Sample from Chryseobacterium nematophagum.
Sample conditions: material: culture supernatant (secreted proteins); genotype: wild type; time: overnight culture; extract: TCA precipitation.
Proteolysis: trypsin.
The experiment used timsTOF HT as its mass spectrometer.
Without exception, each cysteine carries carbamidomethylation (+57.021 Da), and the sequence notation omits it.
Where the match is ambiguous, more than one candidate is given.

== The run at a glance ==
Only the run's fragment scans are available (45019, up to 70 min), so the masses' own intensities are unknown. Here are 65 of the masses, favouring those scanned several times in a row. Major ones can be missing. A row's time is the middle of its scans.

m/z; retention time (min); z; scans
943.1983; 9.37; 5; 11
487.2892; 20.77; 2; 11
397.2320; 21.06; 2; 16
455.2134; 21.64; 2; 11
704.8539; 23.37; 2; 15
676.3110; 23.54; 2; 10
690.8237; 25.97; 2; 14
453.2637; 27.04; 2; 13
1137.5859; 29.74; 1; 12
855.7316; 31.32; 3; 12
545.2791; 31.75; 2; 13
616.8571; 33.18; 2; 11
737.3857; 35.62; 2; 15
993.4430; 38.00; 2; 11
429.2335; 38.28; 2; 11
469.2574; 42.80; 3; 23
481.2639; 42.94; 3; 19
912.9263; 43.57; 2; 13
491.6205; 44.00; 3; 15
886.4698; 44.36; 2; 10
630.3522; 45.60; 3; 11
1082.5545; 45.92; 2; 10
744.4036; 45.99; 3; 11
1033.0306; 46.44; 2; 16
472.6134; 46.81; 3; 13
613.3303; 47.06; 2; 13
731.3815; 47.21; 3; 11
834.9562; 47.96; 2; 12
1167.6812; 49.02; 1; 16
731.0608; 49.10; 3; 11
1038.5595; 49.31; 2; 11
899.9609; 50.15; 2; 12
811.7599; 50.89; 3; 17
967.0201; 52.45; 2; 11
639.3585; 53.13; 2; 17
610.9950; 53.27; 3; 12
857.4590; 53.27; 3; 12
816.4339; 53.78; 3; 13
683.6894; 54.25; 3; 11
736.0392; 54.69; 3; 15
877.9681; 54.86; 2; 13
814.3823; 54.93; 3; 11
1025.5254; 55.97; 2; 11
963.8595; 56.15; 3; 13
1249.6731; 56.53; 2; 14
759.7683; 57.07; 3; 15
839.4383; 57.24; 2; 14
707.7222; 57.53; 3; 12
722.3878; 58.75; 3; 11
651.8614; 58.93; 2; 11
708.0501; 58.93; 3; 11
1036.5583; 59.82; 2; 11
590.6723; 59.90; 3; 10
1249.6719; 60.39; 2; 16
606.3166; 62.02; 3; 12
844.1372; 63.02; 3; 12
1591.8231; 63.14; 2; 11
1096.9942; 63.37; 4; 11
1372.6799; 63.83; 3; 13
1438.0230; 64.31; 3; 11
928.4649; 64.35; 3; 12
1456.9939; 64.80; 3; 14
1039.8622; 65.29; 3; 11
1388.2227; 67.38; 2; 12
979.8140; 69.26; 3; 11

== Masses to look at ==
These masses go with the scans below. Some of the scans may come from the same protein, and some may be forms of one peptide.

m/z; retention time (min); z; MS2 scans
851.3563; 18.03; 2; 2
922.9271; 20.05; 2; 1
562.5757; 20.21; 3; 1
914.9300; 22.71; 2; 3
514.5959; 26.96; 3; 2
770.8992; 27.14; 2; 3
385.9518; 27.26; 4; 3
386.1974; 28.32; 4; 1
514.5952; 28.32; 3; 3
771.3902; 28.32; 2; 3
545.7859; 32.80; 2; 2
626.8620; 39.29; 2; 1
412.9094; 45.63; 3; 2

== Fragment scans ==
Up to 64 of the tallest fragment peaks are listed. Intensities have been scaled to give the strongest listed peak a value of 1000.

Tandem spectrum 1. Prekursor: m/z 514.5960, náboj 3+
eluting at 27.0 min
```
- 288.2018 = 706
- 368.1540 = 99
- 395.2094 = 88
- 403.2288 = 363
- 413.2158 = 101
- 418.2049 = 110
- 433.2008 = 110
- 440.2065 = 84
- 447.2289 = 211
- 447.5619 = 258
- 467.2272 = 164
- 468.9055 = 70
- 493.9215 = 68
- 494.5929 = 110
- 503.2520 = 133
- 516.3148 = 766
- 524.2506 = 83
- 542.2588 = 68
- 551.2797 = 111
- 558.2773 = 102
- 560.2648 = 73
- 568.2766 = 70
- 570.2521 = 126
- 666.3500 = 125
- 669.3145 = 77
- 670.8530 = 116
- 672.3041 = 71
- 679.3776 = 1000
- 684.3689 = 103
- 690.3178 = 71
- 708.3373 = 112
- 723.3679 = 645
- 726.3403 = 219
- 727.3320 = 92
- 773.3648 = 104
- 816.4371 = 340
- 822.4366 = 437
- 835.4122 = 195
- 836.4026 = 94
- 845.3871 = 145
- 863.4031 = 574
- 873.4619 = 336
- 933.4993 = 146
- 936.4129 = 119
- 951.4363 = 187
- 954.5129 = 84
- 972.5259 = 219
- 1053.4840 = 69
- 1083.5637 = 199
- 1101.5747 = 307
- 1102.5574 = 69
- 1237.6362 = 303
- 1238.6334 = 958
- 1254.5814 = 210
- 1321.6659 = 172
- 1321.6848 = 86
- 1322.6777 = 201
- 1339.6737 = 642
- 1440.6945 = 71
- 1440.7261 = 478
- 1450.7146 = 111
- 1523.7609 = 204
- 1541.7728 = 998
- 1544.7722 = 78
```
Plausible peptides:
1) TTTHEVGHYLN(deam)LR (0.99)
From: Zinc metalloprotease (D1632_04510, A0A3M7LD45)
Fragment assignments:
m/z 288.2018: y2
m/z 368.1540: int(THE)
m/z 403.2288: y3
m/z 447.2289: y11^3
m/z 447.5619: y11^3 13C
m/z 467.2272: int(THEV)
m/z 516.3148: y4
m/z 542.2588: a5
m/z 551.2797: y9^2
m/z 570.2521: b5
m/z 669.3145: b6
m/z 679.3776: y5
m/z 708.3373: b7-H2O
m/z 726.3403: b7
m/z 816.4371: y6
m/z 845.3871: b8-H2O
m/z 863.4031: b8
m/z 873.4619: y7
m/z 972.5259: y8
m/z 1083.5637: y9-H2O
m/z 1101.5747: y9
m/z 1238.6334: y10
m/z 1254.5814: b11
m/z 1321.6659: y11-H2O
m/z 1322.6777: y11-H2O 13C
m/z 1339.6737: y11
m/z 1440.7261: y12
m/z 1541.7728: p

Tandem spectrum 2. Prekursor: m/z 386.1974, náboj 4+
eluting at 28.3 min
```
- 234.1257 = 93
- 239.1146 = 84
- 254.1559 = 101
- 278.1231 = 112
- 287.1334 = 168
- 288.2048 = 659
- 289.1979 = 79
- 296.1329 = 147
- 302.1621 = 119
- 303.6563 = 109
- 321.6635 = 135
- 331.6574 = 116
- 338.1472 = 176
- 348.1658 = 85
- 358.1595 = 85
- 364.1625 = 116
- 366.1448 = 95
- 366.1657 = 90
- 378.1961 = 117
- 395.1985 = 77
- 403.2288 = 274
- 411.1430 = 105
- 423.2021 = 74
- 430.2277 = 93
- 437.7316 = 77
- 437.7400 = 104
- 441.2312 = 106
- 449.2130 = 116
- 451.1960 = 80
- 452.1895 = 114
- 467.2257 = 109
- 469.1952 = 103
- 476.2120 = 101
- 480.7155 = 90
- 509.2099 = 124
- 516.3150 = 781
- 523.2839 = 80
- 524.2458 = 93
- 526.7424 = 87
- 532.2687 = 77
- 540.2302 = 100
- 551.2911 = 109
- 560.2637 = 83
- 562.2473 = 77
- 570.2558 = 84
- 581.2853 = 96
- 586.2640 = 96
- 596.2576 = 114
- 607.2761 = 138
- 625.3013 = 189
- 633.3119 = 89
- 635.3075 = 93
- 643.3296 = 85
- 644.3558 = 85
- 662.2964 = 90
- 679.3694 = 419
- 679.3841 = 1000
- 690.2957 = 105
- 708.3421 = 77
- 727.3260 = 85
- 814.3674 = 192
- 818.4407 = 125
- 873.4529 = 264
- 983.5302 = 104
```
The same neutral mass as scan 1, in a different charge state. Shared peaks include that scan's b5, y2, y3, y4, y5, y7 and y9^2.
Plausible peptides:
1) TTTHEVGHYLN(deam)LR (0.99)
From: Zinc metalloprotease (D1632_04510, A0A3M7LD45)
Fragment assignments:
m/z 288.2048: y2
m/z 403.2288: y3
m/z 423.2021: b4-H2O
m/z 467.2257: int(THEV)
m/z 516.3150: y4
m/z 551.2911: y9^2
m/z 570.2558: b5
m/z 679.3841: y5
m/z 708.3421: b7-H2O
m/z 873.4529: y7

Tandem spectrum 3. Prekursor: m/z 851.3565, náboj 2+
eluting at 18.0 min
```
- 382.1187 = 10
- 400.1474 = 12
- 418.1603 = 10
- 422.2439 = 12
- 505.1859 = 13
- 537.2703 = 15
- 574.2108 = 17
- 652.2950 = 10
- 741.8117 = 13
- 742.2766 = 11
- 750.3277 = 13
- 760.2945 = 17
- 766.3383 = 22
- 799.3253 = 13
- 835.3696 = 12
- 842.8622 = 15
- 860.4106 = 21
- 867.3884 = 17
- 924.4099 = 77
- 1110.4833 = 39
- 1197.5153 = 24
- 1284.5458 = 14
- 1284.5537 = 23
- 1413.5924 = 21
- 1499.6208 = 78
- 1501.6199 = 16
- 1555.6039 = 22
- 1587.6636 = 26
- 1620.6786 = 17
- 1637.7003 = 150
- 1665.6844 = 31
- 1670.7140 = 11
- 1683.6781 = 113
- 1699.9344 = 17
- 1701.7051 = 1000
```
Plausible peptides:
1) N(deam)SSQSSWGTNDDM(ox)KK (0.50)
2) NSSQ(deam)SSWGTNDDM(ox)KK (0.45)
These differ only in where the modification sits.
From: Zinc metalloprotease (D1632_04510, A0A3M7LD45)
Fragment assignments for the first candidate:
m/z 400.1474: b4-H2O
m/z 418.1603: b4
m/z 422.2439: y3
m/z 505.1859: b5
m/z 537.2703: y4
m/z 574.2108: b6-H2O
m/z 652.2950: y5
m/z 741.8117: y13-NH3^2
m/z 750.3277: y13^2
m/z 760.2945: b7-H2O
m/z 766.3383: y6
m/z 860.4106: y8-CH4SO
m/z 867.3884: y7
m/z 924.4099: y8
m/z 1110.4833: y9
m/z 1197.5153: y10
m/z 1284.5537: y11
m/z 1499.6208: y13
m/z 1555.6039: b14
m/z 1701.7051: p

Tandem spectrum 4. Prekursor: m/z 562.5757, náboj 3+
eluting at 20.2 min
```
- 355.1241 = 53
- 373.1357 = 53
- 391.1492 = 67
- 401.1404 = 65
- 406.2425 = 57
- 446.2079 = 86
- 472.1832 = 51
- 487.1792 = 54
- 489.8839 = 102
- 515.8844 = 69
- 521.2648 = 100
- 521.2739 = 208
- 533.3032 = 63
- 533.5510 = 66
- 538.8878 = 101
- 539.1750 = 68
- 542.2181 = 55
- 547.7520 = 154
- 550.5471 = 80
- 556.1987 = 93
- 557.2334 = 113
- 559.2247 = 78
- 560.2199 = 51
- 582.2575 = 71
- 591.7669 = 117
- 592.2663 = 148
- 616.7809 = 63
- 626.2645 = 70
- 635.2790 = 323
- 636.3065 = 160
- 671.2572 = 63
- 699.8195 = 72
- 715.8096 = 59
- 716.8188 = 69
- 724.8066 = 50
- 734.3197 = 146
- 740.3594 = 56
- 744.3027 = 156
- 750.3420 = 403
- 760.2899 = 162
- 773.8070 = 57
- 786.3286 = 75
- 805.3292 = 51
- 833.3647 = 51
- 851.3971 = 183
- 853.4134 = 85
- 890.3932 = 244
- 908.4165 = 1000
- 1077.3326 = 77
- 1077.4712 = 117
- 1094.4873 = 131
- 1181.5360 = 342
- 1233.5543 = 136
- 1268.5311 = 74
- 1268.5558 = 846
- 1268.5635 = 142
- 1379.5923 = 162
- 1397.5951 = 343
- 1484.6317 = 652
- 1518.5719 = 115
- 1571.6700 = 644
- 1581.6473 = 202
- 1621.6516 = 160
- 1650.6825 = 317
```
Plausible peptides:
1) NSSQ(deam)SSWGTNDDMKK (0.40)
2) N(deam)SSQSSWGTNDDMKK (0.30)
3) NSSQSSWGTNDDMKK at M+1 (0.20)
From: Zinc metalloprotease (D1632_04510, A0A3M7LD45)
Fragment assignments for the first candidate:
m/z 406.2425: y3
m/z 487.1792: b5-H2O
m/z 521.2739: y4
m/z 547.7520: y9^2
m/z 582.2575: y10-H2O^2
m/z 626.2645: y11-NH3^2
m/z 636.3065: y5
m/z 734.3197: y13-NH3^2
m/z 750.3420: y6
m/z 760.2899: b7-H2O
m/z 786.3286: y14^2
m/z 851.3971: y7
m/z 890.3932: y8-H2O
m/z 908.4165: y8
m/z 1077.4712: y9-NH3
m/z 1094.4873: y9
m/z 1181.5360: y10
m/z 1268.5558: y11
m/z 1379.5923: y12-H2O
m/z 1397.5951: y12
m/z 1484.6317: y13
m/z 1571.6700: y14

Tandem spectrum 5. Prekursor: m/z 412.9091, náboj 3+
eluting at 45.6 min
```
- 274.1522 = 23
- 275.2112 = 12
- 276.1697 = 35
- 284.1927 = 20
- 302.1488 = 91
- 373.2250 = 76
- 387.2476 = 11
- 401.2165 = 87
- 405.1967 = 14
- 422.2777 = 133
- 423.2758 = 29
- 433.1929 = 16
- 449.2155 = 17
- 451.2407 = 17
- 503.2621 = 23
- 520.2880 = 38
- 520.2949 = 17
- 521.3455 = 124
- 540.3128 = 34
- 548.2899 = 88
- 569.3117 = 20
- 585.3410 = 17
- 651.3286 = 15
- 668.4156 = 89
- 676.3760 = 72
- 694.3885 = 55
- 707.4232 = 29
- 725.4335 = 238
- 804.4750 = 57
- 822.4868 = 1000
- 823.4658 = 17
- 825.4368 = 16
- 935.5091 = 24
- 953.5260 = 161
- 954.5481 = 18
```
Plausible peptides:
1) IGIMPGFVFKK (0.99)
From: Succinate--CoA ligase [ADP-forming] subunit alpha (sucD, A0A3M7LBH3)
Fragment assignments:
m/z 275.2112: y2
m/z 276.1697: int(FK)
m/z 284.1927: b3
m/z 302.1488: int(PGF)
m/z 401.2165: int(PGFV)
m/z 422.2777: y3
m/z 433.1929: int(MPGF)
m/z 521.3455: y4
m/z 548.2899: int(PGFVF)
m/z 569.3117: b6
m/z 668.4156: y5
m/z 725.4335: y6
m/z 822.4868: y7
m/z 953.5260: y8

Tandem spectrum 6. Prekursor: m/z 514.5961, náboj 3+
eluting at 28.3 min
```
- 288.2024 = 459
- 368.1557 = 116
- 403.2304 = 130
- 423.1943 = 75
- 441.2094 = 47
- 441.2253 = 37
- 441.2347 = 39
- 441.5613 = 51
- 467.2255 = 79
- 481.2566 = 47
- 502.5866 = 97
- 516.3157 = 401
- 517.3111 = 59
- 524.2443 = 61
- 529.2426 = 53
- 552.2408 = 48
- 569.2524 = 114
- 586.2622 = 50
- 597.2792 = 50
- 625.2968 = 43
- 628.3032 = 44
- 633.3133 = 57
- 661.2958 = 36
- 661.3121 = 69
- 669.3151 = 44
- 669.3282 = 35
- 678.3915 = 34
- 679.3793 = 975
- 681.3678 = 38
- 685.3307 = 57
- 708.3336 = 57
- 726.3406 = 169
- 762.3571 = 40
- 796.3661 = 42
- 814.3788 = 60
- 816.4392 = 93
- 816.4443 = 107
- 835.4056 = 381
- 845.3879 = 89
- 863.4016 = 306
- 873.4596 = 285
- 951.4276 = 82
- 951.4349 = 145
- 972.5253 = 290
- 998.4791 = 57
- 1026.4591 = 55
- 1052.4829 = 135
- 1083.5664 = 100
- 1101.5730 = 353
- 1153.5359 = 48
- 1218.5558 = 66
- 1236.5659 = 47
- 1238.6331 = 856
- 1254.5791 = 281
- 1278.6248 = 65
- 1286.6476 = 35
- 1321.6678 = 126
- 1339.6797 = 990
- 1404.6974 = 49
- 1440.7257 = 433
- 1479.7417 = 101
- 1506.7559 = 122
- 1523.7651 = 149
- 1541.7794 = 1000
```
Same precursor as scan 1. The peaks in common include scan 1's y5, y6, y7, y8, y9, y10, y11 and y12.
Plausible peptides:
1) TTTHEVGHYLN(deam)LR (0.99)
From: Zinc metalloprotease (D1632_04510, A0A3M7LD45)
Fragment assignments:
m/z 288.2024: y2
m/z 368.1557: int(THE)
m/z 403.2304: y3
m/z 423.1943: b4-H2O
m/z 441.2094: b4
m/z 467.2255: int(THEV)
m/z 516.3157: y4
m/z 529.2426: int(HYLN(deam))
m/z 552.2408: b5-H2O
m/z 669.3151: b6
m/z 679.3793: y5
m/z 708.3336: b7-H2O
m/z 726.3406: b7
m/z 816.4392: y6
m/z 835.4056: a8
m/z 845.3879: b8-H2O
m/z 863.4016: b8
m/z 873.4596: y7
m/z 972.5253: y8
m/z 1026.4591: b9
m/z 1083.5664: y9-H2O
m/z 1101.5730: y9
m/z 1236.5659: b11-H2O
m/z 1238.6331: y10
m/z 1254.5791: b11
m/z 1321.6678: y11-H2O
m/z 1339.6797: y11
m/z 1440.7257: y12
m/z 1541.7794: p

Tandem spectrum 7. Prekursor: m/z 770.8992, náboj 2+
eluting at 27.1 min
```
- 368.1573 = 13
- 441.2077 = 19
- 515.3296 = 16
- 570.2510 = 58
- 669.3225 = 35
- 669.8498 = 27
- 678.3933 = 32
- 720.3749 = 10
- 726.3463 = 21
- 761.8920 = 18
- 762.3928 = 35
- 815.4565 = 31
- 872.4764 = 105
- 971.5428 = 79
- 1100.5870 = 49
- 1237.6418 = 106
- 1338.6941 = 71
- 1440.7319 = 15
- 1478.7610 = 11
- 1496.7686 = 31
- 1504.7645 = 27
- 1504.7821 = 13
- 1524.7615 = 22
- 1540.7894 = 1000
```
Compared with scan 2, the neutral mass is about 0.98 Da lighter. Recurring here: that scan's b5. Moved by the same mass: scan 2's y4 to 515.3296, y5 to 678.3933, y7 to 872.4764.
Plausible peptides:
1) TTTHEVGHYLNLR (0.99)
From: Zinc metalloprotease (D1632_04510, A0A3M7LD45)
Fragment assignments:
m/z 368.1573: int(THE)
m/z 441.2077: b4
m/z 515.3296: y4
m/z 570.2510: b5
m/z 669.3225: b6
m/z 669.8498: y11^2
m/z 678.3933: y5
m/z 720.3749: y12^2
m/z 726.3463: b7
m/z 761.8920: p-H2O^2
m/z 762.3928: p-NH3^2
m/z 815.4565: y6
m/z 872.4764: y7
m/z 971.5428: y8
m/z 1100.5870: y9
m/z 1237.6418: y10
m/z 1338.6941: y11
m/z 1540.7894: p

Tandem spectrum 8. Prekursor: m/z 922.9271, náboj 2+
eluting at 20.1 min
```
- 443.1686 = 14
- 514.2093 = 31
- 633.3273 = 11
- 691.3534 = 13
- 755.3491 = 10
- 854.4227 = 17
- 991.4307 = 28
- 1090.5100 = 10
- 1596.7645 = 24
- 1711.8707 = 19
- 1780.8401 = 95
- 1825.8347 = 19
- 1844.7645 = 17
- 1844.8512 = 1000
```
Plausible peptides:
1) TM(ox)GHAGAIVGGDEDTAQAK (0.90)
From: Succinate--CoA ligase [ADP-forming] subunit alpha (sucD, A0A3M7LBH3)
Fragment assignments:
m/z 443.1686: b4
m/z 514.2093: b5
m/z 633.3273: y6
m/z 691.3534: b8-CH4SO
m/z 755.3491: b8
m/z 854.4227: b9
m/z 991.4307: y10
m/z 1090.5100: y11
m/z 1596.7645: y17
m/z 1844.8512: p

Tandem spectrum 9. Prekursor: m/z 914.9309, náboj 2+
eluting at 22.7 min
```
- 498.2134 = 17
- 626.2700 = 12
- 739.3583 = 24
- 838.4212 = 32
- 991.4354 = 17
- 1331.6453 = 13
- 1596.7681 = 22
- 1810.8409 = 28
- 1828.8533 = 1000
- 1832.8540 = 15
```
Relative to scan 8, the neutral mass is about 15.99 Da lighter. The peaks in common include that scan's y10 and y17. Moved by the same mass: that scan's b5 to 498.2134, b8 to 739.3583, b9 to 838.4212.
Plausible peptides:
1) TMGHAGAIVGGDEDTAQAK (0.90)
From: Succinate--CoA ligase [ADP-forming] subunit alpha (sucD, A0A3M7LBH3)
Fragment assignments:
m/z 498.2134: b5
m/z 626.2700: b7
m/z 739.3583: b8
m/z 838.4212: b9
m/z 991.4354: y10
m/z 1331.6453: y14
m/z 1596.7681: y17
m/z 1828.8533: p

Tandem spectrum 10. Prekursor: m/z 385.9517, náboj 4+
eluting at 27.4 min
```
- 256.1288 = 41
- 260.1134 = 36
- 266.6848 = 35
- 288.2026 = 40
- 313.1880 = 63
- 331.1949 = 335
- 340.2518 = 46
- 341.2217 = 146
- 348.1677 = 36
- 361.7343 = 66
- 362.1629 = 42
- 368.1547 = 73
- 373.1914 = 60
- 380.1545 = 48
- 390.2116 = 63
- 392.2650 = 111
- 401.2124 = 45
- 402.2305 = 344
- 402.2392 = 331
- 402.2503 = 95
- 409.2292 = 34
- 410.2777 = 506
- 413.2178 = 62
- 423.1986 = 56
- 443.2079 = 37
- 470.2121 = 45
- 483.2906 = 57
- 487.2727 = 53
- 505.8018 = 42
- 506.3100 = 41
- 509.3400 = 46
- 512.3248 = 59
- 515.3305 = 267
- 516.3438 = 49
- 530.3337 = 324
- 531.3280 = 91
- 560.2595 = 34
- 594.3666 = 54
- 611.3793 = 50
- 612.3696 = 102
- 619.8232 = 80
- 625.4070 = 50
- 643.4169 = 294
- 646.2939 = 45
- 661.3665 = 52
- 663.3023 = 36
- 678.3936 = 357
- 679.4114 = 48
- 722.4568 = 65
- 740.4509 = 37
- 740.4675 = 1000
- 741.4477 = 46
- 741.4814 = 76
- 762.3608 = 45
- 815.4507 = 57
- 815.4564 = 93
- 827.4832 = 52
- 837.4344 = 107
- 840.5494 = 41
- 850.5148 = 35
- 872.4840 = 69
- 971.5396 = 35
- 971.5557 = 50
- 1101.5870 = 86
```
Same neutral mass as scan 7, in a different charge state and at about the same time. Recurring here: that scan's y4, y5, y6, y7 and y8.
Plausible peptides:
1) TTTHEVGHYLNLR (0.99)
From: Zinc metalloprotease (D1632_04510, A0A3M7LD45)
Fragment assignments:
m/z 288.2026: y2
m/z 402.2503: y3
m/z 413.2178: y10^3
m/z 423.1986: b4-H2O
m/z 515.3305: y4
m/z 661.3665: y5-NH3
m/z 678.3936: y5
m/z 815.4507: y6
m/z 872.4840: y7
m/z 971.5396: y8

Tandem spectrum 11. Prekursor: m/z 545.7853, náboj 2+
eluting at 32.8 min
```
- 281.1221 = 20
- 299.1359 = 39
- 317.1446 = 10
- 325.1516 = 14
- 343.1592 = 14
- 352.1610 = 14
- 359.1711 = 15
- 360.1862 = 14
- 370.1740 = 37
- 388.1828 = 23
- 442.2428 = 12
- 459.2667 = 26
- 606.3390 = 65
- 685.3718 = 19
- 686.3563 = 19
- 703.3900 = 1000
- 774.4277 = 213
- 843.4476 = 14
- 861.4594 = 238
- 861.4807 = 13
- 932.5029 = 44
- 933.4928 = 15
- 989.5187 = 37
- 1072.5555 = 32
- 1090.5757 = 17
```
Plausible peptides:
1) TGASAPFNLGR (0.99)
From: Zinc metalloprotease (D1632_04510, A0A3M7LD45)
Fragment assignments:
m/z 299.1359: b4-H2O
m/z 317.1446: b4
m/z 359.1711: int(PFN)
m/z 360.1862: a5
m/z 370.1740: b5-H2O
m/z 388.1828: b5
m/z 442.2428: y4-NH3
m/z 459.2667: y4
m/z 606.3390: y5
m/z 686.3563: y6-NH3
m/z 703.3900: y6
m/z 774.4277: y7
m/z 843.4476: y8-H2O
m/z 861.4594: y8
m/z 932.5029: y9
m/z 989.5187: y10

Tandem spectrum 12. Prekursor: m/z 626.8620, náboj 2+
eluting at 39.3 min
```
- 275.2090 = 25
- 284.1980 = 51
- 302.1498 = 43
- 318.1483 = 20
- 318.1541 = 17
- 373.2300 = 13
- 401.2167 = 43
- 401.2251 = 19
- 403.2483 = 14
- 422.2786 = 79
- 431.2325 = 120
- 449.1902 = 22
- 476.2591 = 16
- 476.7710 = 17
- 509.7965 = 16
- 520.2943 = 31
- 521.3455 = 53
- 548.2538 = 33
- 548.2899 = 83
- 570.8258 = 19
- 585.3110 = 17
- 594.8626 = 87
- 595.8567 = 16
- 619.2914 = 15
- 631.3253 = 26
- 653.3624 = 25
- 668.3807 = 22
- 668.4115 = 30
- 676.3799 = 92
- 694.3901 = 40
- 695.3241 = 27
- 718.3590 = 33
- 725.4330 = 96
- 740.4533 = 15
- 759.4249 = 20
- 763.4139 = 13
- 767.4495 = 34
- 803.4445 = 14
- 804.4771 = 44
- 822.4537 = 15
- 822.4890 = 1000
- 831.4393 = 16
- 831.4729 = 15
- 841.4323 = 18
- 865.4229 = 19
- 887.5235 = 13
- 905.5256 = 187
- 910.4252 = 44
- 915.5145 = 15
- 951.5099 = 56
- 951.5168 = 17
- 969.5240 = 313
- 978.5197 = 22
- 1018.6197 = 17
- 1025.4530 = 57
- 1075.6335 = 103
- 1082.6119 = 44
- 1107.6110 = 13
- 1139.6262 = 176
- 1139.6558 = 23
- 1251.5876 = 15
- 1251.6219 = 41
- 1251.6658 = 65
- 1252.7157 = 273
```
Relative to scan 5, this peptide measures about 16.00 Da heavier. Shared peaks include that scan's b3, y2, y3, y4, y5, y6 and y7. Shifted by that mass: scan 5's b6 to 585.3110, y8 to 969.5240.
Plausible peptides:
1) IGIM(ox)PGFVFKK (0.99)
From: Succinate--CoA ligase [ADP-forming] subunit alpha (sucD, A0A3M7LBH3)
Fragment assignments:
m/z 275.2090: y2
m/z 284.1980: b3
m/z 302.1498: int(PGF)
m/z 318.1483: int(GIM(ox))
m/z 401.2167: int(PGFV)
m/z 422.2786: y3
m/z 431.2325: b4
m/z 521.3455: y4
m/z 548.2899: int(PGFVF)
m/z 585.3110: b6
m/z 594.8626: p-CH4SO^2
m/z 668.3807: b7-CH4SO
m/z 668.4115: y5
m/z 676.3799: int(PGFVFK)
m/z 725.4330: y6
m/z 767.4495: b8-CH4SO
m/z 803.4445: a8
m/z 822.4890: y7
m/z 831.4393: b8
m/z 905.5256: y8-CH4SO
m/z 969.5240: y8
m/z 978.5197: b9
m/z 1075.6335: y10-CH4SO
m/z 1082.6119: y9
m/z 1139.6262: y10
m/z 1252.7157: p

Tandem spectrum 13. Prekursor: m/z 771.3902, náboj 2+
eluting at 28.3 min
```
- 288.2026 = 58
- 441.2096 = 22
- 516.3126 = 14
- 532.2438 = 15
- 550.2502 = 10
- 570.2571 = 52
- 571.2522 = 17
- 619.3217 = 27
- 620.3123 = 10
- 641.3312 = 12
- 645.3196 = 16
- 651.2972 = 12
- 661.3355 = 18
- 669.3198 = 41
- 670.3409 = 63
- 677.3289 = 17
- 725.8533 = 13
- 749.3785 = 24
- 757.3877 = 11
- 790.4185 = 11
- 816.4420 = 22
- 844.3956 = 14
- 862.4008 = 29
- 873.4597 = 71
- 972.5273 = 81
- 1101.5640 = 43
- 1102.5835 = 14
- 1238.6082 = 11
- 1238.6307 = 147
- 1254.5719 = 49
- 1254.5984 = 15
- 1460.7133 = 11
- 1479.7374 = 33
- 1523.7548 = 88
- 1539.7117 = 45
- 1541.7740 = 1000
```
The same neutral mass as scan 1, in a different charge state. Shared peaks include that scan's b11, y2, y4, y6, y7, y8, y9 and y10.
Plausible peptides:
1) TTTHEVGHYLN(deam)LR (0.99)
From: Zinc metalloprotease (D1632_04510, A0A3M7LD45)
Fragment assignments:
m/z 288.2026: y2
m/z 441.2096: b4
m/z 516.3126: y4
m/z 570.2571: b5
m/z 661.3355: y11-H2O^2
m/z 669.3198: b6
m/z 670.3409: y11^2
m/z 816.4420: y6
m/z 873.4597: y7
m/z 972.5273: y8
m/z 1101.5640: y9
m/z 1238.6307: y10
m/z 1254.5719: b11
m/z 1541.7740: p

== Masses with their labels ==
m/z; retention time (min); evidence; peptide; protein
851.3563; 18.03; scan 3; N(deam)SSQSSWGTNDDM(ox)KK (site uncertain); Zinc metalloprotease (A0A3M7LD45)
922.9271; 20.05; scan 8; TM(ox)GHAGAIVGGDEDTAQAK; sucD
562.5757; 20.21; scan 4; NSSQ(deam)SSWGTNDDMKK (modification uncertain); Zinc metalloprotease (A0A3M7LD45)
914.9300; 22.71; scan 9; TMGHAGAIVGGDEDTAQAK; sucD
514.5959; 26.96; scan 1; TTTHEVGHYLN(deam)LR; Zinc metalloprotease (A0A3M7LD45)
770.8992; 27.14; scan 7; TTTHEVGHYLNLR; Zinc metalloprotease (A0A3M7LD45)
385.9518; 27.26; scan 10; TTTHEVGHYLNLR; Zinc metalloprotease (A0A3M7LD45)
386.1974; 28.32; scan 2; TTTHEVGHYLN(deam)LR; Zinc metalloprotease (A0A3M7LD45)
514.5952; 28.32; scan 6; TTTHEVGHYLN(deam)LR; Zinc metalloprotease (A0A3M7LD45)
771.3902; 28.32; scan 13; TTTHEVGHYLN(deam)LR; Zinc metalloprotease (A0A3M7LD45)
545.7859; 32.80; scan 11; TGASAPFNLGR; Zinc metalloprotease (A0A3M7LD45)
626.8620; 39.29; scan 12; IGIM(ox)PGFVFKK; sucD
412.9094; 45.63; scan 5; IGIMPGFVFKK; sucD

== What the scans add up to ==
- Scans 1, 2, 3, 4, 6, 7, 10, 11 and 13: 3 peptides of Zinc metalloprotease (D1632_04510, A0A3M7LD45). These scans cover residues 157-171 and 225-248 of its 330 residues.
- Scans 5, 8, 9 and 12: 2 peptides of Succinate--CoA ligase [ADP-forming] subunit alpha (sucD, A0A3M7LBH3). These scans cover residues 135-145 and 245-263 of its 293 residues.